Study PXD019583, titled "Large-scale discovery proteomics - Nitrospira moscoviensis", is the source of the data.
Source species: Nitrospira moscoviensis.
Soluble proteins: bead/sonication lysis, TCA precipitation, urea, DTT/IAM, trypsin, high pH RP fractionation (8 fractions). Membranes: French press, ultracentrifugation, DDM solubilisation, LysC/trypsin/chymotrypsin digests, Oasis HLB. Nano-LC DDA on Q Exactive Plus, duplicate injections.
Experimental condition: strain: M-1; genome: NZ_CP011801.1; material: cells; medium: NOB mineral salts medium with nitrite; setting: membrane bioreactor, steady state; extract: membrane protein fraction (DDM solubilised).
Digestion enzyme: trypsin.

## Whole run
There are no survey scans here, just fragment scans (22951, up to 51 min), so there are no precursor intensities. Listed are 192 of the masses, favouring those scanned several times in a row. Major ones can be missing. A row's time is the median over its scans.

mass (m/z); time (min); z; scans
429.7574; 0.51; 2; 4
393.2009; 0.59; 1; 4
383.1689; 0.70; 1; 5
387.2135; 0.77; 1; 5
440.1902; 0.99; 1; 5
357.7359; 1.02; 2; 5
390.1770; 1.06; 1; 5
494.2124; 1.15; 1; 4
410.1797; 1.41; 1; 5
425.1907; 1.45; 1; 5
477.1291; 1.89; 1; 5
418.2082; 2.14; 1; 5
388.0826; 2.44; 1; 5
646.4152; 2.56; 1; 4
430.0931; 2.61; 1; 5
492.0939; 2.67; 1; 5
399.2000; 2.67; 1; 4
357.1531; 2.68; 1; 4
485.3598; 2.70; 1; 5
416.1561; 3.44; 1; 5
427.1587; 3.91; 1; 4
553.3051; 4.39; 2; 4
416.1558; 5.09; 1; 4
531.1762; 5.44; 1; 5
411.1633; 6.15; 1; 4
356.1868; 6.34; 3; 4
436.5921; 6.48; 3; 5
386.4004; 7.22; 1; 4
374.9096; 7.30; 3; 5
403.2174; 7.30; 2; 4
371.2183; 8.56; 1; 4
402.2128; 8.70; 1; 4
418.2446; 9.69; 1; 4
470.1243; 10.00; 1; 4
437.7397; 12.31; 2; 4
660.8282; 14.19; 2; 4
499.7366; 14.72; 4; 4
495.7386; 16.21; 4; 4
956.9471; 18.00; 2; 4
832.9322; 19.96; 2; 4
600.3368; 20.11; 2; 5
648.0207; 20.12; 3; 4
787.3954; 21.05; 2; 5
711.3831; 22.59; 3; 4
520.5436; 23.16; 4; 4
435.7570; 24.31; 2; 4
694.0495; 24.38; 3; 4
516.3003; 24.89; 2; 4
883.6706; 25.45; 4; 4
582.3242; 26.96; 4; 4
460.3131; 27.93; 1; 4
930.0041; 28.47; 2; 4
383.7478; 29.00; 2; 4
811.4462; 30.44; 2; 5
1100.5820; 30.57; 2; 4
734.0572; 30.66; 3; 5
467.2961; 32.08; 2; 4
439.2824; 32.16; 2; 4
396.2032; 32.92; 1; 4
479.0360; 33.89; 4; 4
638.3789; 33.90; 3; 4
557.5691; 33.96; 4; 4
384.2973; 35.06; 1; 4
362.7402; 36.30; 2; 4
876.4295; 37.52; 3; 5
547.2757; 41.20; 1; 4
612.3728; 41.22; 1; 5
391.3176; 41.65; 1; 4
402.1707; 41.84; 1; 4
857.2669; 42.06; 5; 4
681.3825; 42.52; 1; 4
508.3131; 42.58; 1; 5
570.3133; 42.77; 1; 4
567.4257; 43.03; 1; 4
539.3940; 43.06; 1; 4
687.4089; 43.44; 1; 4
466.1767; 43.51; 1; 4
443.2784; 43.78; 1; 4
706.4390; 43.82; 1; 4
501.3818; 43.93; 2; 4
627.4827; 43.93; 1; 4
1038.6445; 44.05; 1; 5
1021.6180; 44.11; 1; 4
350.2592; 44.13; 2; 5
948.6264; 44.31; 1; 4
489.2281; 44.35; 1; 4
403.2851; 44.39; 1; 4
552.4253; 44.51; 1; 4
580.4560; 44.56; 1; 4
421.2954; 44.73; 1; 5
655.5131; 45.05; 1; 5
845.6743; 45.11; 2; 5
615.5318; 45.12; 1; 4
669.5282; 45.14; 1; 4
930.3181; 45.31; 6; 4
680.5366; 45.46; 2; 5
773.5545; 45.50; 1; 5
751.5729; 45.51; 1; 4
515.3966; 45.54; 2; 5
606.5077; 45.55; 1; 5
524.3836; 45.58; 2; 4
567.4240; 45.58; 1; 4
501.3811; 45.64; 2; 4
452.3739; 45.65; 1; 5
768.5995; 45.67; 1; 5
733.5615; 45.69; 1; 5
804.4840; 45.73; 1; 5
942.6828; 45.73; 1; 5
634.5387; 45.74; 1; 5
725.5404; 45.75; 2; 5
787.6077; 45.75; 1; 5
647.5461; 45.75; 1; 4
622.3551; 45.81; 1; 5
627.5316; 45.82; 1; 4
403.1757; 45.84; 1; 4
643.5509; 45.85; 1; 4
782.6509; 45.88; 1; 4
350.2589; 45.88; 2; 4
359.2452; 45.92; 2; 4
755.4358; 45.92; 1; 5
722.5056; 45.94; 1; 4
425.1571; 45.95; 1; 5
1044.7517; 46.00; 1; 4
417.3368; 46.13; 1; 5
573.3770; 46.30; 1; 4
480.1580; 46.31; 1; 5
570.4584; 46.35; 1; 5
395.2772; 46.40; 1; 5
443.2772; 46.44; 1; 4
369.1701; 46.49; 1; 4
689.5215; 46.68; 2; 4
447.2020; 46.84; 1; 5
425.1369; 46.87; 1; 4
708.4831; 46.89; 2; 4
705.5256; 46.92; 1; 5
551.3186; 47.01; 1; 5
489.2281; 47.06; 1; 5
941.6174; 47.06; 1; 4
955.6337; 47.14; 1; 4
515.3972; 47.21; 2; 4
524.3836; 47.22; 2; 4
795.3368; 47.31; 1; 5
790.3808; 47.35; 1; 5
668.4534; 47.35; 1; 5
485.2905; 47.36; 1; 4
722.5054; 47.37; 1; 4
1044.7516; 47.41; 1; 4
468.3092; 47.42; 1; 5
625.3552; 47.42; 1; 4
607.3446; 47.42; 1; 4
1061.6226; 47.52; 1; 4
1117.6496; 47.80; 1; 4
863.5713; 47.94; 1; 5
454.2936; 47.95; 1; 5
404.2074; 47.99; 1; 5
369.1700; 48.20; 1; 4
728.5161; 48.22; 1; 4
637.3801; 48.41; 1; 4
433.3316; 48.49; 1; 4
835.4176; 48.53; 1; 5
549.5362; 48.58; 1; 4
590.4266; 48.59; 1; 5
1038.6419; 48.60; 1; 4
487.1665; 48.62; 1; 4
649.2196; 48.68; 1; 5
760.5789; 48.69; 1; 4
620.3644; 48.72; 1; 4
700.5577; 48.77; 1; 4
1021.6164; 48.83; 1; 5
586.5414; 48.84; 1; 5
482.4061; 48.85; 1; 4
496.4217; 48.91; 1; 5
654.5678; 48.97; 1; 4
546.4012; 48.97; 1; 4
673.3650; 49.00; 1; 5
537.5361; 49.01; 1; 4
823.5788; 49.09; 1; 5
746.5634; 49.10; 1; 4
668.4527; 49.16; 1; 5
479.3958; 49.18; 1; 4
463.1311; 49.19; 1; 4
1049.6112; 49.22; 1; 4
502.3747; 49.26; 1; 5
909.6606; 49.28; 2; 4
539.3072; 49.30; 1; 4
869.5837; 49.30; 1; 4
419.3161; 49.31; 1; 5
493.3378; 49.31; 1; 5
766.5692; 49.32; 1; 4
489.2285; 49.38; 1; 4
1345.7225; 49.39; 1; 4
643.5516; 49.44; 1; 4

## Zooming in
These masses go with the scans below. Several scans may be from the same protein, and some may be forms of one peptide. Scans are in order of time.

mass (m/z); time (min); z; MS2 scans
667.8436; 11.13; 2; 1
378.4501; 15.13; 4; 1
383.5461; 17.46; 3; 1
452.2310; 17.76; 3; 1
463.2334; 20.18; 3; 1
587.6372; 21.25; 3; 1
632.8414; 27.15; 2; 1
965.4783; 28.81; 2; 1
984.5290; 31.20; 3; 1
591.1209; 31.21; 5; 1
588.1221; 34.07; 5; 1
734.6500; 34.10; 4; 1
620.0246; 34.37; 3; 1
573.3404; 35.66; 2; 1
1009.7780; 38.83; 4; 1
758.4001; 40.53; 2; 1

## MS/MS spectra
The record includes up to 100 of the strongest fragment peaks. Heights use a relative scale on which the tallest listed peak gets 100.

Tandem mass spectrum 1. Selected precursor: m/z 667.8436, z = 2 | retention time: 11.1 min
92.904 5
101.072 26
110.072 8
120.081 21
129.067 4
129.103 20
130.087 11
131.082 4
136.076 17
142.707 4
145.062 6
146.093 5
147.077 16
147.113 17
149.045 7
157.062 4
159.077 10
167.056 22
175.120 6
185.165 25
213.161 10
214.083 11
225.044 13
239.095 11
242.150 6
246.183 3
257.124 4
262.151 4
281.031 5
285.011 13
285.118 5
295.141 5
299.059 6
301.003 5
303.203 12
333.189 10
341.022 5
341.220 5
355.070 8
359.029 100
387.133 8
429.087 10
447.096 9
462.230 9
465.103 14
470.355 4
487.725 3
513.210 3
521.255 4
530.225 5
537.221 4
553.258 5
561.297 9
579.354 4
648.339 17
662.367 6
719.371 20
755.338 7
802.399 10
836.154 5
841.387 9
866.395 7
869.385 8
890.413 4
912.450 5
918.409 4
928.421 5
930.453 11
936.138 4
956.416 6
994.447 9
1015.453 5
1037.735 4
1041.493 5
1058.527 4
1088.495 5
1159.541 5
Top candidate: VLQQM[Oxidation]ASVEASR
ID confidence: firm
Protein: histidine kinase (NITMOv2_4036, A0A0K2GHJ7)
What each peak is: immonium Q = 101.072, y1 = 175.120, a2 = 185.165, b2 = 213.161, y2 = 262.151, y3 = 333.189, b3 = 341.220, y4 = 462.230, y10-NH3++ = 553.258, y5 = 561.297, y6 = 648.339, y7 = 719.371, y8 = 866.395, y9 = 994.447, y10-CH4SO = 1058.527

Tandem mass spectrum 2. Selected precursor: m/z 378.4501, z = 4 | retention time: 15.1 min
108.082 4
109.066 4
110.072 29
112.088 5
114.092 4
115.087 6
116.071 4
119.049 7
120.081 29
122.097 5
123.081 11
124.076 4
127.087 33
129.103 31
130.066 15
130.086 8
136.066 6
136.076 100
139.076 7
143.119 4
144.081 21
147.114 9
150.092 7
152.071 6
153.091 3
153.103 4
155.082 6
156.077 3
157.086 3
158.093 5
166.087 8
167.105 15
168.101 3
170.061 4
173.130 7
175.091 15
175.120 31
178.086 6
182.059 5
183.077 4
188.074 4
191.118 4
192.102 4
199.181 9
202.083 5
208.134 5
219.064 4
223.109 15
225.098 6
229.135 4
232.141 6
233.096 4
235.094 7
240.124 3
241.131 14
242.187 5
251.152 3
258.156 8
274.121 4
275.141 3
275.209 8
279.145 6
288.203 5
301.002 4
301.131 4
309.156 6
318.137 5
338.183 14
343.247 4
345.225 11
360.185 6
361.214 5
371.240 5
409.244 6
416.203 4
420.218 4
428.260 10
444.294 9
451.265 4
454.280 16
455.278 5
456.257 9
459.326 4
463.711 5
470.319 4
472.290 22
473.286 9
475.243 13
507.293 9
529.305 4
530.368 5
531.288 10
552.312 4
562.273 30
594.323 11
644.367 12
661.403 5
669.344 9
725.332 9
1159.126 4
Top candidate: TRLTIGGSYSHYR
ID confidence: firm
Protein: TonB-dependent receptor (NITMOv2_1614, A0A0K2GAR6)
What each peak is: immonium H = 110.072, immonium R-NH3 = 112.088, immonium Y = 136.076, y1-NH3 = 158.093, y1 = 175.120, int(GGS) = 202.083, b2-NH3 = 241.131, b2 = 258.156, y2 = 338.183, a3 = 343.247, b3 = 371.240, a4 = 444.294, b4-H2O = 454.280, y8++ = 463.711, b4 = 472.290, y3 = 475.243, y4 = 562.273, y5 = 725.332

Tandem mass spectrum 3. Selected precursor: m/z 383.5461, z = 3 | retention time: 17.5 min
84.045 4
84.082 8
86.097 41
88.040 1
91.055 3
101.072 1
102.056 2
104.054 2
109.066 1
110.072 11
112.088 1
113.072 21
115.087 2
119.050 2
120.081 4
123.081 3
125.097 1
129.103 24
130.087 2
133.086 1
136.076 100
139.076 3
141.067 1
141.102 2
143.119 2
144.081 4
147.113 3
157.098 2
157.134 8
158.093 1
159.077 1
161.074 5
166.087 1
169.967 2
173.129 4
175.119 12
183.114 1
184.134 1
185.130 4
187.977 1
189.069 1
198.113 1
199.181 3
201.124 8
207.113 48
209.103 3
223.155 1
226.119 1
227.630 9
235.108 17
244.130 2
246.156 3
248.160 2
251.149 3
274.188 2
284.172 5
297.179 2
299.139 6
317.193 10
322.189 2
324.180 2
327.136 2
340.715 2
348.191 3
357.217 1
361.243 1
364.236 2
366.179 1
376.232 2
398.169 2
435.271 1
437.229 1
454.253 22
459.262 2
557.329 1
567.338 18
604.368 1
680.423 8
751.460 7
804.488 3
Top candidate: AYYAILHAAR
ID confidence: firm
Protein: HEPN domain-containing protein (NITMOv2_0577, A0A0K2G7T1)
What each peak is: immonium L/I = 86.097, immonium H = 110.072, immonium R-NH3 = 112.088, immonium Y = 136.076, int(AI-CO) = 157.134, y1-NH3 = 158.093, y1 = 175.119, int(AI) = 185.130, a2 = 207.113, int(HA) = 209.103, int(LH-CO) = 223.155, y4++ = 227.630, b2 = 235.108, y2 = 246.156, int(LH) = 251.149, y5++ = 284.172, int(YY-CO) = 299.139, y3 = 317.193, int(LHA) = 322.189, int(YY) = 327.136, y6++ = 340.715, int(YAI) = 348.191, int(ILH) = 364.236, y7++ = 376.232, b3 = 398.169, int(AILH) = 435.271, y4-NH3 = 437.229, y4 = 454.253, y5 = 567.338, y6 = 680.423, y7 = 751.460

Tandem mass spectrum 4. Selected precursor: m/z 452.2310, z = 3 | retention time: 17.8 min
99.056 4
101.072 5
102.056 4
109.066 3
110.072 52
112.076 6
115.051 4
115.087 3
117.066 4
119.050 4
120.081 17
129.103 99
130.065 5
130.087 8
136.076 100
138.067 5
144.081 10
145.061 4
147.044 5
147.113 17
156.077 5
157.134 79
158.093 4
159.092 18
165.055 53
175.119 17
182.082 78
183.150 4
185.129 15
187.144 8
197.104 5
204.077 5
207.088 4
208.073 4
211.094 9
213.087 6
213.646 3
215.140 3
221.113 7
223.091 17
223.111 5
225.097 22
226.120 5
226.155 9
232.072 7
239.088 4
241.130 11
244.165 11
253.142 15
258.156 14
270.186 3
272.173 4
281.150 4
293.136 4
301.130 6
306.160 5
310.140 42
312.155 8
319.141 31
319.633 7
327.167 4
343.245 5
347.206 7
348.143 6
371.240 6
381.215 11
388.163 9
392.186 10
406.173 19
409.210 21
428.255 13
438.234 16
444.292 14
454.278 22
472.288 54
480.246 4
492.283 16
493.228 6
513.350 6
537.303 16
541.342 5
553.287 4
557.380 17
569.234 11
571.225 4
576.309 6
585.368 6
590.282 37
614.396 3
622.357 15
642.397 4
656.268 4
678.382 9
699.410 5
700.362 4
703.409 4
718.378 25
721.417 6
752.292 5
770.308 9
Against scan 2, the neutral mass is about 156.10 Da lighter. Recurring here: scan 2's b2, b3 and b4. Moved by the same mass: scan 2's y2 to 182.082 (y1 here), y3 to 319.141 (y2 here), y4 to 406.173 (y3 here), y5 to 569.234 (y4 here).
Top candidate: TRLTIGGSYSHY
ID confidence: firm
Protein: TonB-dependent receptor (NITMOv2_1614, A0A0K2GAR6)
What each peak is: immonium H = 110.072, immonium Y = 136.076, y1 = 182.082, b2-NH3 = 241.130, b2 = 258.156, y2-H2O = 301.130, y2 = 319.141, y5-H2O++ = 319.633, a3 = 343.245, y6-H2O++ = 348.143, b3 = 371.240, y3-H2O = 388.163, y3 = 406.173, a4 = 444.292, b4-H2O = 454.278, b4 = 472.288, a5 = 557.380, y4 = 569.234, b5 = 585.368, a6 = 614.396, b6 = 642.397, y5 = 656.268, b7 = 699.410, y7-H2O = 752.292, y7 = 770.308

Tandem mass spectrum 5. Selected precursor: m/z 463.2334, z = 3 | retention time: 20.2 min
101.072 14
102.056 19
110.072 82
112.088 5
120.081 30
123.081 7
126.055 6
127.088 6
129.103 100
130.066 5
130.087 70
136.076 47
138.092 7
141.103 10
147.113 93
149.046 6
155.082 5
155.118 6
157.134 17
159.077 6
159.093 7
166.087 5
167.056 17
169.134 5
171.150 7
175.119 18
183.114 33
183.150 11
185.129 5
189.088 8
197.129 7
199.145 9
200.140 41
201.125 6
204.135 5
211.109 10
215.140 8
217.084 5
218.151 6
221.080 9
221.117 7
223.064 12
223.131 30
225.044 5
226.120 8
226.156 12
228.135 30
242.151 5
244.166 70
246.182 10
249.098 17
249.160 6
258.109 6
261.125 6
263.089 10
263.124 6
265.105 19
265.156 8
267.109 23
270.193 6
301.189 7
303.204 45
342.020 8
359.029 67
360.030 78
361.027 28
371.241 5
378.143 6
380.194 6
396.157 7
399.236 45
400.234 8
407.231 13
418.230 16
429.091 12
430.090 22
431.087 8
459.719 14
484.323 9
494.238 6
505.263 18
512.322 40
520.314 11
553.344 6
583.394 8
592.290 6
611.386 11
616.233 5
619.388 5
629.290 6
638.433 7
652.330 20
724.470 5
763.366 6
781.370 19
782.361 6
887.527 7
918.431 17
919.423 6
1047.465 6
Top candidate: INLEHEFSN[Deamidated]GVK
ID confidence: firm
Protein: TonB-dependent receptor (NITMOv2_1614, A0A0K2GAR6)
What each peak is: immonium E = 102.056, immonium H = 110.072, immonium F = 120.081, y1-H2O = 129.103, y1-NH3 = 130.087, y1 = 147.113, a2 = 200.140, b2-NH3 = 211.109, b2 = 228.135, y2 = 246.182, y3 = 303.204, int(LEH) = 380.194, y4 = 418.230, y8++ = 459.719, int(NLEH) = 494.238, y5 = 505.263, y11-NH3++ = 629.290, y6 = 652.330, y7-H2O = 763.366, y7 = 781.370, y8 = 918.431, y9 = 1047.465

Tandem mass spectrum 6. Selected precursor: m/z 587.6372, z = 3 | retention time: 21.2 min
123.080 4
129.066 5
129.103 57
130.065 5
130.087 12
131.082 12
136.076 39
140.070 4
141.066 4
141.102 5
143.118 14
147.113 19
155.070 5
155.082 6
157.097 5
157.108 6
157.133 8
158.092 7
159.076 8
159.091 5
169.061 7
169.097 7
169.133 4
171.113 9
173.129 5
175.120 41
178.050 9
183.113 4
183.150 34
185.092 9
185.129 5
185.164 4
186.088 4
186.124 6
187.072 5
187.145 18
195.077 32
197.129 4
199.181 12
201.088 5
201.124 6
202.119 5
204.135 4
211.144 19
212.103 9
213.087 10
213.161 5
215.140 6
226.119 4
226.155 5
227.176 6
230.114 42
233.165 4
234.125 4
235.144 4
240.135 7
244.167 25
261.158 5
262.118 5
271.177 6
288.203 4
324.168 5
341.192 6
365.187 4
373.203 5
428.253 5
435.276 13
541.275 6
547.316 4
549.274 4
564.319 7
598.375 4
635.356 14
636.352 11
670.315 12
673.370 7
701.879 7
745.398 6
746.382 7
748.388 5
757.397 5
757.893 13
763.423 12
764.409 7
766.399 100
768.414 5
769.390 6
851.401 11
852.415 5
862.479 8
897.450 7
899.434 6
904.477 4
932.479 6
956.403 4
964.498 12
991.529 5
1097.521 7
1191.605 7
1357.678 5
Top candidate: TQPSRAEEVQAEFLR
ID confidence: firm
Protein: HEPN domain-containing protein (NITMOv2_0577, A0A0K2G7T1)
What each peak is: y1-H2O = 157.108, y1-NH3 = 158.092, y1 = 175.120, a2 = 202.119, b2-H2O = 212.103, b2-NH3 = 213.087, b2 = 230.114, y2-NH3 = 271.177, y2 = 288.203, y6-H2O++ = 373.203, y3 = 435.276, int(PSRAE) = 541.275, y4 = 564.319, y5 = 635.356, int(PSRAEE) = 670.315, y6-H2O = 745.398, y6-NH3 = 746.382, y13-H2O++ = 757.397, y13-NH3++ = 757.893, y6 = 763.423, y13++ = 766.399, y7 = 862.479, b8 = 899.434, y8 = 991.529, y10 = 1191.605

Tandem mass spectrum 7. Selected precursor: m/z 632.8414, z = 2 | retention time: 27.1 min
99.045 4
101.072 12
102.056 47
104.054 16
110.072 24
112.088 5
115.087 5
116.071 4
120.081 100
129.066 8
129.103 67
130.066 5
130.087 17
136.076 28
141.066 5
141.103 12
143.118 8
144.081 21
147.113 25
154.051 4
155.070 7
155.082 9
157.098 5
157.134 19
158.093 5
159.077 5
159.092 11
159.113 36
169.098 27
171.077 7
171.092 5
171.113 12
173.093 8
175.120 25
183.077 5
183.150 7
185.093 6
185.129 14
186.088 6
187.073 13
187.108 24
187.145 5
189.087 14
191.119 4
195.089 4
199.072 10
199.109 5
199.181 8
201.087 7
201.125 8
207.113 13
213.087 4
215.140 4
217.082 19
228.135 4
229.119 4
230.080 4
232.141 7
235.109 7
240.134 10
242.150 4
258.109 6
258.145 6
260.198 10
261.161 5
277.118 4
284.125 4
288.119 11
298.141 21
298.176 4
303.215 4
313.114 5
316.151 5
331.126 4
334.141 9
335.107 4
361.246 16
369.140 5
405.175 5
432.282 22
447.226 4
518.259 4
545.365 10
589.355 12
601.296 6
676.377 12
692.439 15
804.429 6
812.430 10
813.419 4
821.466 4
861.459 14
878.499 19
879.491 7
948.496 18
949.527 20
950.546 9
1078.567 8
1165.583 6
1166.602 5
Top candidate: VSEAGEFLATIK
ID confidence: good
Protein: HEPN domain-containing protein (NITMOv2_0577, A0A0K2G7T1)
What each peak is: immonium E = 102.056, immonium F = 120.081, y1-H2O = 129.103, y1-NH3 = 130.087, y1 = 147.113, a2 = 159.113, b2-H2O = 169.098, b2 = 187.108, int(EAG) = 258.109, y2 = 260.198, int(SEA) = 288.119, b3-H2O = 298.141, b3 = 316.151, int(GEF) = 334.141, y3 = 361.246, int(AGEF) = 405.175, y4 = 432.282, int(GEFL) = 447.226, y5 = 545.365, y6 = 692.439, y7 = 821.466, y8 = 878.499, y9 = 949.527, y10 = 1078.567

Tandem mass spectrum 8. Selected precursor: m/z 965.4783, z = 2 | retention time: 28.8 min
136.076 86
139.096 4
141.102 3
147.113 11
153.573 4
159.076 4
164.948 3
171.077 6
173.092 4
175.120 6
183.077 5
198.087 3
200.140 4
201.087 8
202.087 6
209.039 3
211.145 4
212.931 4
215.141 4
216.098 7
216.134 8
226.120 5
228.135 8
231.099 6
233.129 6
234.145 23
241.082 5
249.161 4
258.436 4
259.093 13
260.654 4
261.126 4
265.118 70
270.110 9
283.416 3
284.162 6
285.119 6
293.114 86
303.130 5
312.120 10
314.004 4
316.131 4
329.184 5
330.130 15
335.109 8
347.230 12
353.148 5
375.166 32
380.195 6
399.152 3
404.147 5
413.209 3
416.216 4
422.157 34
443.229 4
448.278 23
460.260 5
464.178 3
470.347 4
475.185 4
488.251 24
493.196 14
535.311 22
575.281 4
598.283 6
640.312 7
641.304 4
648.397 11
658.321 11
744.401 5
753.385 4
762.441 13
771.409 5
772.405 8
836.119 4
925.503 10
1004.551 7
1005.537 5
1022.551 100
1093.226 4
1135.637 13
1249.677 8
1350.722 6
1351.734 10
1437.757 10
Top candidate: YEEASTNLPYNLSTLSK
ID confidence: firm
Protein: TonB-dependent receptor (NITMOv2_1614, A0A0K2GAR6)
What each peak is: immonium Y = 136.076, y1 = 147.113, int(AS) = 159.076, int(EA-CO) = 173.092, int(EA-H2O) = 183.077, int(TN-H2O) = 198.087, int(NL-CO) = 200.140, int(EA) = 201.087, int(LP) = 211.145, int(TL) = 215.141, int(TN) = 216.098, y2-H2O = 216.134, int(NL) = 228.135, int(EE-CO) = 231.099, int(PY-CO) = 233.129, y2 = 234.145, int(EE-H2O) = 241.082, int(EE) = 259.093, int(PY) = 261.126, a2 = 265.118, int(STN-H2O) = 285.119, b2 = 293.114, int(STN) = 303.130, int(EEA-H2O) = 312.120, int(TNL) = 329.184, int(EEA) = 330.130, y3 = 347.230, int(PYN) = 375.166, b3-H2O = 404.147, int(STNL) = 416.216, b3 = 422.157, y4 = 448.278, b4-H2O = 475.185, int(NLPY) = 488.251, b4 = 493.196, y5 = 535.311, int(PYNLS) = 575.281, y6 = 648.397, y7 = 762.441, y8 = 925.503, y9-H2O = 1004.551, y9-NH3 = 1005.537, y9 = 1022.551, y10 = 1135.637, y11 = 1249.677, y12 = 1350.722, y12 13C = 1351.734, y13 = 1437.757

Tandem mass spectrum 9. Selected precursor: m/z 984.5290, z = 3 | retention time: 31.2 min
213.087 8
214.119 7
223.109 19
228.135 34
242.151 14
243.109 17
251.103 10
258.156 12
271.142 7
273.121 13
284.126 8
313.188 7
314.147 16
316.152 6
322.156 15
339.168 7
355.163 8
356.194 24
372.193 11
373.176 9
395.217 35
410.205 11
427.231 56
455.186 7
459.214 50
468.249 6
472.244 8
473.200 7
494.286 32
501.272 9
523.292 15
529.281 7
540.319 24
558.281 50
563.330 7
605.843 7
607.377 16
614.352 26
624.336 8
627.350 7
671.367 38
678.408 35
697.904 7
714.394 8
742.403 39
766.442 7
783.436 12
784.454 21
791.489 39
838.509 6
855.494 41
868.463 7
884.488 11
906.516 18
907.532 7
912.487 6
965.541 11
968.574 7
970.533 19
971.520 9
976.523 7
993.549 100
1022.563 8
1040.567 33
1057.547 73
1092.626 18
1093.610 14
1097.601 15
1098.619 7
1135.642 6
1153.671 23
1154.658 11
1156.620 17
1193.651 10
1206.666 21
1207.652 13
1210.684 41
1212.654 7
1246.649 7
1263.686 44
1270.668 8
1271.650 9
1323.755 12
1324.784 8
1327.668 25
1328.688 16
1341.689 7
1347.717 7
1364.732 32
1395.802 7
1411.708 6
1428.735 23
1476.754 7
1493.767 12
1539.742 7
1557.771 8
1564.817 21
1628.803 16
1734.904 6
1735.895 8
Top candidate: INQALKDTVGIGIAETGNVSDIAIVHM[Oxidation]R
ID confidence: firm
Protein: TonB-dependent receptor (NITMOv2_1614, A0A0K2GAR6)
What each peak is: int(NV) = 214.119, b2 = 228.135, int(GIA) = 242.151, int(NQ) = 243.109, y2-CH4SO = 258.156, int(GNV) = 271.142, int(TGN) = 273.121, int(QAL) = 313.188, int(NQA) = 314.147, int(DTV) = 316.152, y2 = 322.156, b3-NH3 = 339.168, b3 = 356.194, y3-CH4SO = 395.217, b4-NH3 = 410.205, b4 = 427.231, y3 = 459.214, y4-CH4SO = 494.286, b5-NH3 = 523.292, y9++ = 529.281, b5 = 540.319, y4 = 558.281, b12++ = 605.843, y5 = 671.367, y6-CH4SO = 678.408, b14++ = 697.904, y6 = 742.403, b7 = 783.436, y7-CH4SO = 791.489, y7 = 855.494, b8 = 884.488, y8-CH4SO = 906.516, b9-H2O = 965.541, y8 = 970.533, y9-CH4SO = 993.549, b10-H2O = 1022.563, b10 = 1040.567, y9 = 1057.547, b11-H2O = 1135.642, b11 = 1153.671, y10 = 1156.620, b12-NH3 = 1193.651, y11-CH4SO = 1206.666, b12 = 1210.684, y12-CH4SO = 1263.686, y11 = 1270.668, b13 = 1323.755, y12 = 1327.668, y13-CH4SO = 1364.732, y13-NH3 = 1411.708, y13 = 1428.735, y14-CH4SO = 1493.767, y14-H2O = 1539.742, y14 = 1557.771, y15-CH4SO = 1564.817, y15 = 1628.803

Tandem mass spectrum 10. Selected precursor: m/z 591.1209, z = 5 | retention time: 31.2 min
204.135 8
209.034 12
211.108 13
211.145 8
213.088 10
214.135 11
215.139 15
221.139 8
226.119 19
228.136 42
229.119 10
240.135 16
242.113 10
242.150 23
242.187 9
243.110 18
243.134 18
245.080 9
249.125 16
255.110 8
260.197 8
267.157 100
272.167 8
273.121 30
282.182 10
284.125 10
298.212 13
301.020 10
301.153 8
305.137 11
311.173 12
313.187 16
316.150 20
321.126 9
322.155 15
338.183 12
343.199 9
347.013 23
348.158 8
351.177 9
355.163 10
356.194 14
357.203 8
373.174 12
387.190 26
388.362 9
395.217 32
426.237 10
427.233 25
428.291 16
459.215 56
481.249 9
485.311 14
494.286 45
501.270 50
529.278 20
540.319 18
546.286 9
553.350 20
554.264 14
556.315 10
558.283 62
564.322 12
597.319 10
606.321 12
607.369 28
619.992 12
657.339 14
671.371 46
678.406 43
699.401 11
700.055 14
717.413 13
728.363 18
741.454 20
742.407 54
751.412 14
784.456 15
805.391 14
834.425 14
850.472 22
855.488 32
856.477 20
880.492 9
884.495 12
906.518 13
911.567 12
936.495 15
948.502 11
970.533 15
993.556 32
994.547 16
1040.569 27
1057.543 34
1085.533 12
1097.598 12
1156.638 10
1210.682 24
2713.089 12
The same neutral mass as scan 9, at another charge and at about the same time. Recurring here: that scan's y3, y4, y5, y6, y7, y8, y9 and y9++.
Top candidate: INQALKDTVGIGIAETGNVSDIAIVHM[Oxidation]R
ID confidence: firm
Protein: TonB-dependent receptor (NITMOv2_1614, A0A0K2GAR6)
What each peak is: b2-NH3 = 211.108, b2 = 228.136, int(GIA) = 242.150, int(TGN-H2O) = 255.110, int(TGN) = 273.121, int(IAI) = 298.212, int(NVS) = 301.153, int(QAL) = 313.187, int(DTV) = 316.150, y2 = 322.155, b3-H2O = 338.183, b3 = 356.194, int(DTVG) = 373.174, int(SDIA) = 387.190, y3-CH4SO = 395.217, b4 = 427.233, y3 = 459.215, y4-CH4SO = 494.286, y9++ = 529.278, b5 = 540.319, y4 = 558.283, y5-CH4SO = 607.369, y5 = 671.371, y6-CH4SO = 678.406, y6 = 742.407, y7 = 855.488, b8 = 884.495, y8-CH4SO = 906.518, y8 = 970.533, y9-CH4SO = 993.556, b10 = 1040.569, y9 = 1057.543, b12 = 1210.682

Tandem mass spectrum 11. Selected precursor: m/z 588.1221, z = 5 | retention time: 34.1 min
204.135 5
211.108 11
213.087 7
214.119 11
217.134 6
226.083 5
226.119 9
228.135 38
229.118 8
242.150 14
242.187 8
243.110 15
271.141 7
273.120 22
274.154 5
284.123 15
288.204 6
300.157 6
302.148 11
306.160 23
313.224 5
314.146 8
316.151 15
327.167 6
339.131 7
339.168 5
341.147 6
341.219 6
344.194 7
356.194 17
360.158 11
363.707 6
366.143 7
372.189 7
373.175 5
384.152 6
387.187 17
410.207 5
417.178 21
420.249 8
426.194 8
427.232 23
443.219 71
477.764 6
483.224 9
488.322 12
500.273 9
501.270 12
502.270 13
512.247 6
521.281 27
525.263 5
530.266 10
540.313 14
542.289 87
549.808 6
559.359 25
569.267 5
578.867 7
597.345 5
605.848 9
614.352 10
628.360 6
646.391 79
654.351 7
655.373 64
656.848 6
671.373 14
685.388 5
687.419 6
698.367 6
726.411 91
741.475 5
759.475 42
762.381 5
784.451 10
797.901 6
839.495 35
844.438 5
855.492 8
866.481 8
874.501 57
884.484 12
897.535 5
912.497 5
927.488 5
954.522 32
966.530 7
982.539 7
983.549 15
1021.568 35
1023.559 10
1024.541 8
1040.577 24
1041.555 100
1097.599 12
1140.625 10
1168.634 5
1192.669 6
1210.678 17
Top candidate: INQALKDTVGIGIAETGNVSDIAIVHMR via the M+1 peak
ID confidence: good
Protein: TonB-dependent receptor (NITMOv2_1614, A0A0K2GAR6)
What each peak is: b2-NH3 = 211.108, int(NV) = 214.119, b2 = 228.135, int(DI) = 229.118, int(GIA) = 242.150, int(LK) = 242.187, int(NQ) = 243.110, int(GNV) = 271.141, int(TGN) = 273.120, int(DIA) = 300.157, y2 = 306.160, int(ALK) = 313.224, int(NQA) = 314.146, int(DTV) = 316.151, b3-NH3 = 339.168, int(GIGI) = 341.219, b3 = 356.194, y6++ = 363.707, int(TGNV) = 372.189, int(DTVG) = 373.175, int(SDIA) = 387.187, b4-NH3 = 410.207, y7++ = 420.249, y3-NH3 = 426.194, b4 = 427.232, y3 = 443.219, y8++ = 477.764, y9++ = 521.281, y4-NH3 = 525.263, b5 = 540.313, y4 = 542.289, b12++ = 605.848, y5 = 655.373, y6 = 726.411, y14-H2O++ = 762.381, y15-H2O++ = 797.901, y7 = 839.495, b8-H2O = 866.481, b8 = 884.484, y8 = 954.522, b9-NH3 = 966.530, b9 = 983.549, b10-NH3 = 1023.559, b10 = 1040.577, y9 = 1041.555, y10 = 1140.625, b12-H2O = 1192.669, b12 = 1210.678

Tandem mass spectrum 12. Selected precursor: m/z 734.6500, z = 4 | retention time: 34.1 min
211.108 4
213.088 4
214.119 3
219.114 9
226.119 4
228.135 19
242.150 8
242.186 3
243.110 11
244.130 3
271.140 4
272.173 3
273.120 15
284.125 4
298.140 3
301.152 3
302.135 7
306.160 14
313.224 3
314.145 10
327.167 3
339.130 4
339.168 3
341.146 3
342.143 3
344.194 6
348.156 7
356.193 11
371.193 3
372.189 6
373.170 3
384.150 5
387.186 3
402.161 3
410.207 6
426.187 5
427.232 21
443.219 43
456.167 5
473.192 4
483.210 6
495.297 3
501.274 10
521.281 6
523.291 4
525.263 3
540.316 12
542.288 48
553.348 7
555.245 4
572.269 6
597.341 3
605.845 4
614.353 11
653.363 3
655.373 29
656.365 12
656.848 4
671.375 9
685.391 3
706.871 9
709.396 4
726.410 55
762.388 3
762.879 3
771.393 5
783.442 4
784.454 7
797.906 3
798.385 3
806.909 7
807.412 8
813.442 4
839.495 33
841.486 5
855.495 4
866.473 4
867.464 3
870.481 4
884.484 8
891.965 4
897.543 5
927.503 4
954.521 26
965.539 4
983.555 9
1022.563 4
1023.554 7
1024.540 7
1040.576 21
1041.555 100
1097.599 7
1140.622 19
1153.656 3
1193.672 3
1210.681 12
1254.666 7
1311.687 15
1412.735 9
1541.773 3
Relative to scan 9, this peptide measures about 15.99 Da lighter. The peaks in common include scan 9's b4, b5, b7, b8, b10, b11, b12 and b12++. Shifted by that mass: that scan's y2 to 306.160, y3 to 443.219, y4 to 542.288, y5 to 655.373, y6 to 726.410.
Top candidate: INQALKDTVGIGIAETGNVSDIAIVHMR
ID confidence: firm
Protein: TonB-dependent receptor (NITMOv2_1614, A0A0K2GAR6)
What each peak is: b2-NH3 = 211.108, int(NV) = 214.119, b2 = 228.135, int(GIA) = 242.150, int(LK) = 242.186, int(NQ) = 243.110, int(KD) = 244.130, int(GNV) = 271.140, int(TGN) = 273.120, int(AET-H2O) = 284.125, int(NVS) = 301.152, int(AET) = 302.135, y2 = 306.160, int(ALK) = 313.224, int(NQA) = 314.145, b3-NH3 = 339.168, b3 = 356.193, int(GIAE) = 371.193, int(TGNV) = 372.189, int(DTVG) = 373.170, int(SDIA) = 387.186, int(ETGN) = 402.161, b4-NH3 = 410.207, b4 = 427.232, y3 = 443.219, y9++ = 521.281, b5-NH3 = 523.291, y4-NH3 = 525.263, b5 = 540.316, y4 = 542.288, b12++ = 605.845, y5 = 655.373, y13++ = 706.871, y6 = 726.410, y14-H2O++ = 762.388, y14-NH3++ = 762.879, y14++ = 771.393, b7 = 783.442, y15-H2O++ = 797.906, y15++ = 806.909, y15++ 13C = 807.412, y7 = 839.495, b8-H2O = 866.473, b8-NH3 = 867.464, b8 = 884.484, y17++ = 891.965, y8 = 954.521, b9-H2O = 965.539, b9 = 983.555, b10-H2O = 1022.563, b10-NH3 = 1023.554, b10 = 1040.576, y9 = 1041.555, y10 = 1140.622, b11 = 1153.656, b12 = 1210.681, y11 = 1254.666, y12 = 1311.687, y13 = 1412.735, y14 = 1541.773

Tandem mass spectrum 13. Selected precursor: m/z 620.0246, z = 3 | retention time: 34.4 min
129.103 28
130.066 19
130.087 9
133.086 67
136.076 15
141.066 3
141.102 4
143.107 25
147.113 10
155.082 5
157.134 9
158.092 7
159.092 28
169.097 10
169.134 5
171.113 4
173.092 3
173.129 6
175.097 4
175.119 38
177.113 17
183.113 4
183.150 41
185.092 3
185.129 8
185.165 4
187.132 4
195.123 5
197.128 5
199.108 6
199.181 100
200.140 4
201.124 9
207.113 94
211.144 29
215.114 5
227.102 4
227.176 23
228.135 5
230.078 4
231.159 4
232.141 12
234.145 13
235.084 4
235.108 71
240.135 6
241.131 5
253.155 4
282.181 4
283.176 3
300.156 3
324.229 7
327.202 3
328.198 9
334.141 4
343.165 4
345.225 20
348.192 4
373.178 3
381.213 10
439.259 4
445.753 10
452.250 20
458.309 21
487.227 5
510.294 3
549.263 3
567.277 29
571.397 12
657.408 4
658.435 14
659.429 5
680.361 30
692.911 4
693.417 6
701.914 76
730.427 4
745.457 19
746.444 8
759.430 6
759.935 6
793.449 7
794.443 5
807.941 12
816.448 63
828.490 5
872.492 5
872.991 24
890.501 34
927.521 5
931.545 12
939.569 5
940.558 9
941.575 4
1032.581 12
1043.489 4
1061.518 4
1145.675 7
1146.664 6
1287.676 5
Top candidate: IINDTRLTWSSLILGR
ID confidence: firm
Protein: TonB-dependent receptor (NITMOv2_1614, A0A0K2GAR6)
What each peak is: y1-NH3 = 158.092, immonium W = 159.092, y1 = 175.119, a2 = 199.181, y2-NH3 = 215.114, b2 = 227.176, y2 = 232.141, y3-NH3 = 328.198, y3 = 345.225, b6-H2O++ = 348.192, y4 = 458.309, int(NDTR) = 487.227, y5 = 571.397, y6 = 658.435, y12-H2O++ = 692.911, y12-H2O++ 13C = 693.417, y12++ = 701.914, y7 = 745.457, y13++ = 759.430, y13++ 13C = 759.935, y14-NH3++ = 807.941, y14++ = 816.448, y15++ = 872.991, b8 = 927.521, y8 = 931.545, y9 = 1032.581, y10 = 1145.675, b11 = 1287.676

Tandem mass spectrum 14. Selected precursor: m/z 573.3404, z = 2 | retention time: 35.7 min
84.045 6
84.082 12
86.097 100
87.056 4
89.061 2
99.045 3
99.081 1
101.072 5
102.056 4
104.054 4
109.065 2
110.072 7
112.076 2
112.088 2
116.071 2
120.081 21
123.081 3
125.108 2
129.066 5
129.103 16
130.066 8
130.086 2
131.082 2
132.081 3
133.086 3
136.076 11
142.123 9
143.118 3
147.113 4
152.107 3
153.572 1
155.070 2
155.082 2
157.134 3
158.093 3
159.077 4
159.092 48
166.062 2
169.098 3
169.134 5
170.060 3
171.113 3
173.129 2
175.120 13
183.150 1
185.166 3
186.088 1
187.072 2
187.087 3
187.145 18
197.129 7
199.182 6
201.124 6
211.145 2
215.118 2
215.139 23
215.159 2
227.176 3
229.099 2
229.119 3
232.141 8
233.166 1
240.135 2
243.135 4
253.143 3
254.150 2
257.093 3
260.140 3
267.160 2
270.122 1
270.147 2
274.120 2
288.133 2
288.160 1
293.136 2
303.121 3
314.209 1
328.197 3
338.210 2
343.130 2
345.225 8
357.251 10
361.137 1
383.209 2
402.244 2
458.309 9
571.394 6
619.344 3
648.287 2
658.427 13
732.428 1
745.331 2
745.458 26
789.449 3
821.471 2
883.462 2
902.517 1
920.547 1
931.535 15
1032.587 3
Relative to scan 13, the neutral mass is about 712.39 Da lighter. The peaks in common include scan 13's y2, y3, y4, y5, y6, y7, y8 and y9. Shifted by that mass: that scan's b8 to 215.139 (b2 here).
Top candidate: LTWSSLILGR
ID confidence: firm
Protein: TonB-dependent receptor (NITMOv2_1614, A0A0K2GAR6)
What each peak is: immonium L/I = 86.097, immonium R-NH3 = 112.088, int(LG-CO) = 143.118, y1-NH3 = 158.093, immonium W = 159.092, int(LG) = 171.113, int(SL-CO) = 173.129, y1 = 175.120, a2 = 187.145, b2-H2O = 197.129, int(LI-CO) = 199.182, int(SL) = 201.124, b2 = 215.139, int(LI) = 227.176, y2 = 232.141, int(TW-CO) = 260.140, int(TW-H2O) = 270.122, int(WS) = 274.120, int(TW) = 288.133, int(SLI) = 314.209, y3-NH3 = 328.197, y3 = 345.225, b3-H2O = 383.209, y4 = 458.309, y5 = 571.394, y6 = 658.427, y7 = 745.458, y8 = 931.535, y9 = 1032.587

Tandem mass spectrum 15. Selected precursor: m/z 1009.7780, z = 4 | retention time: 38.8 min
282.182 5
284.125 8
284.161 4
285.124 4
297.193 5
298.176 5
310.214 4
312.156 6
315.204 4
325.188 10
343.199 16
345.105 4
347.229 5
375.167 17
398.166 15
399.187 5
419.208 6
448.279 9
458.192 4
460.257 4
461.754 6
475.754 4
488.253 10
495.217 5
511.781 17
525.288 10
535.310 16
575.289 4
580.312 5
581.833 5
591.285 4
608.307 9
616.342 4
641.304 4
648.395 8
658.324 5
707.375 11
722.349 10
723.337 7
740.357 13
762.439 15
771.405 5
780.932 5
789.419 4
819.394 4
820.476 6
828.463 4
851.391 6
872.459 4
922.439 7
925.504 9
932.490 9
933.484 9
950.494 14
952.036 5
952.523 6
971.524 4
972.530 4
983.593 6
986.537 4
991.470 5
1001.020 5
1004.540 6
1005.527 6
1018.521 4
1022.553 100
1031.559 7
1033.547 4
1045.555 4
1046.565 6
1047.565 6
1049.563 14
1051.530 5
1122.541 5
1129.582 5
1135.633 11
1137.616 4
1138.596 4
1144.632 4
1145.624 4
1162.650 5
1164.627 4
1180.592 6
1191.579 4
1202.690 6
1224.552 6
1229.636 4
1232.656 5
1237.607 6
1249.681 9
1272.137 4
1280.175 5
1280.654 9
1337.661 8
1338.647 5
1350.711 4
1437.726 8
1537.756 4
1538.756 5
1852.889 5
Compared with scan 8, the neutral mass is about 2106.14 Da heavier. Shared peaks include that scan's y4, y5, y6, y7, y8, y9, y10 and y12.
Top candidate: IAGTPADNPIVLSEVTVTATRYEEASTNLPYNLSTLSK
ID confidence: firm
Protein: TonB-dependent receptor (NITMOv2_1614, A0A0K2GAR6)
What each peak is: int(PAD) = 284.125, int(PIV) = 310.214, a4 = 315.204, b4-H2O = 325.188, b4 = 343.199, y3 = 347.229, int(PYN) = 375.167, int(PADN) = 398.166, y4 = 448.279, int(NLPY) = 488.253, y9++ = 511.781, y5 = 535.310, b7-H2O = 608.307, y11-H2O++ = 616.342, y6 = 648.395, b8-H2O = 722.349, b8-NH3 = 723.337, b8 = 740.357, y7 = 762.439, b9-H2O = 819.394, y8 = 925.504, b10-H2O = 932.490, b10-NH3 = 933.484, b10 = 950.494, y9-H2O = 1004.540, prec-NH3++++ = 1005.527, y9 = 1022.553, b11-H2O = 1031.559, b21-NH3++ = 1045.555, b11 = 1049.563, y20++ = 1129.582, y10 = 1135.633, b12-H2O = 1144.632, b12-NH3 = 1145.624, b12 = 1162.650, y22++ = 1229.636, b13-NH3 = 1232.656, b13 = 1249.681, y12 = 1350.711, y26++ = 1437.726

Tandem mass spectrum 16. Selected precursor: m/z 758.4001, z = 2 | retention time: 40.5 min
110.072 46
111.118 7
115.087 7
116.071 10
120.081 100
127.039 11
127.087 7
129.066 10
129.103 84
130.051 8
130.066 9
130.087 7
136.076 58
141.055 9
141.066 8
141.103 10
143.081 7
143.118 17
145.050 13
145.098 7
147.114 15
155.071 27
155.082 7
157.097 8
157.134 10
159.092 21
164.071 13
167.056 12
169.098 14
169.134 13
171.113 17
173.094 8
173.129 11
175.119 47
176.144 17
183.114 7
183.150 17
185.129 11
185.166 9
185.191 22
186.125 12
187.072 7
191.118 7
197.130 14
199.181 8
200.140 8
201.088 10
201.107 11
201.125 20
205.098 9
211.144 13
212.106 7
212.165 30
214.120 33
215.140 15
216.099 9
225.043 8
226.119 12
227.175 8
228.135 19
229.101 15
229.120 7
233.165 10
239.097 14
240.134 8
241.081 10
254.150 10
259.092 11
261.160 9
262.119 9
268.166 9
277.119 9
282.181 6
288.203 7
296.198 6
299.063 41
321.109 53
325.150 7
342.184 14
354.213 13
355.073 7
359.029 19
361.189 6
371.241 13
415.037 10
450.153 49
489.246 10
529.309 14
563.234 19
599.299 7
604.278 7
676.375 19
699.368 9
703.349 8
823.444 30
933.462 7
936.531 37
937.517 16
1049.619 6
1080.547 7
Top candidate: no peptide assigned

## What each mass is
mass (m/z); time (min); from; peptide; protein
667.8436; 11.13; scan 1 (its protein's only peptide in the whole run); VLQQM[Oxidation]ASVEASR; histidine kinase (A0A0K2GHJ7) (rests on one peptide)
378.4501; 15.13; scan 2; TRLTIGGSYSHYR; TonB-dependent receptor (A0A0K2GAR6)
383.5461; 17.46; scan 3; AYYAILHAAR; HEPN domain-containing protein (A0A0K2G7T1)
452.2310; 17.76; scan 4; TRLTIGGSYSHY; TonB-dependent receptor (A0A0K2GAR6)
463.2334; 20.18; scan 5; INLEHEFSN[Deamidated]GVK; TonB-dependent receptor (A0A0K2GAR6)
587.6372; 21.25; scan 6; TQPSRAEEVQAEFLR; HEPN domain-containing protein (A0A0K2G7T1)
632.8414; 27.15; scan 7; VSEAGEFLATIK; HEPN domain-containing protein (A0A0K2G7T1)
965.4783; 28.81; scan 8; YEEASTNLPYNLSTLSK; TonB-dependent receptor (A0A0K2GAR6)
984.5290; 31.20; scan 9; INQALKDTVGIGIAETGNVSDIAIVHM[Oxidation]R; TonB-dependent receptor (A0A0K2GAR6)
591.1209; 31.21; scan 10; INQALKDTVGIGIAETGNVSDIAIVHM[Oxidation]R; TonB-dependent receptor (A0A0K2GAR6)
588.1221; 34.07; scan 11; INQALKDTVGIGIAETGNVSDIAIVHMR via the M+1 peak; TonB-dependent receptor (A0A0K2GAR6)
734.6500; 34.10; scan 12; INQALKDTVGIGIAETGNVSDIAIVHMR; TonB-dependent receptor (A0A0K2GAR6)
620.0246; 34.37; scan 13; IINDTRLTWSSLILGR; TonB-dependent receptor (A0A0K2GAR6)
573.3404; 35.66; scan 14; LTWSSLILGR; TonB-dependent receptor (A0A0K2GAR6)
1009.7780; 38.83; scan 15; IAGTPADNPIVLSEVTVTATRYEEASTNLPYNLSTLSK; TonB-dependent receptor (A0A0K2GAR6)
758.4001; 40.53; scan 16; unlabelled; -

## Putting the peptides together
- Scans 2, 4, 5, 8, 9, 10, 11, 12, 13, 14 and 15: 8 peptides of TonB-dependent receptor (NITMOv2_1614, A0A0K2GAR6). These scans cover residues 42-79, 90-117, 264-276, 312-323 and 359-374 of its 715 residues.
- Scans 3, 6 and 7: 3 peptides of HEPN domain-containing protein (NITMOv2_0577, A0A0K2G7T1). These scans cover residues 2-16, 40-49 and 114-125 of its 130 residues.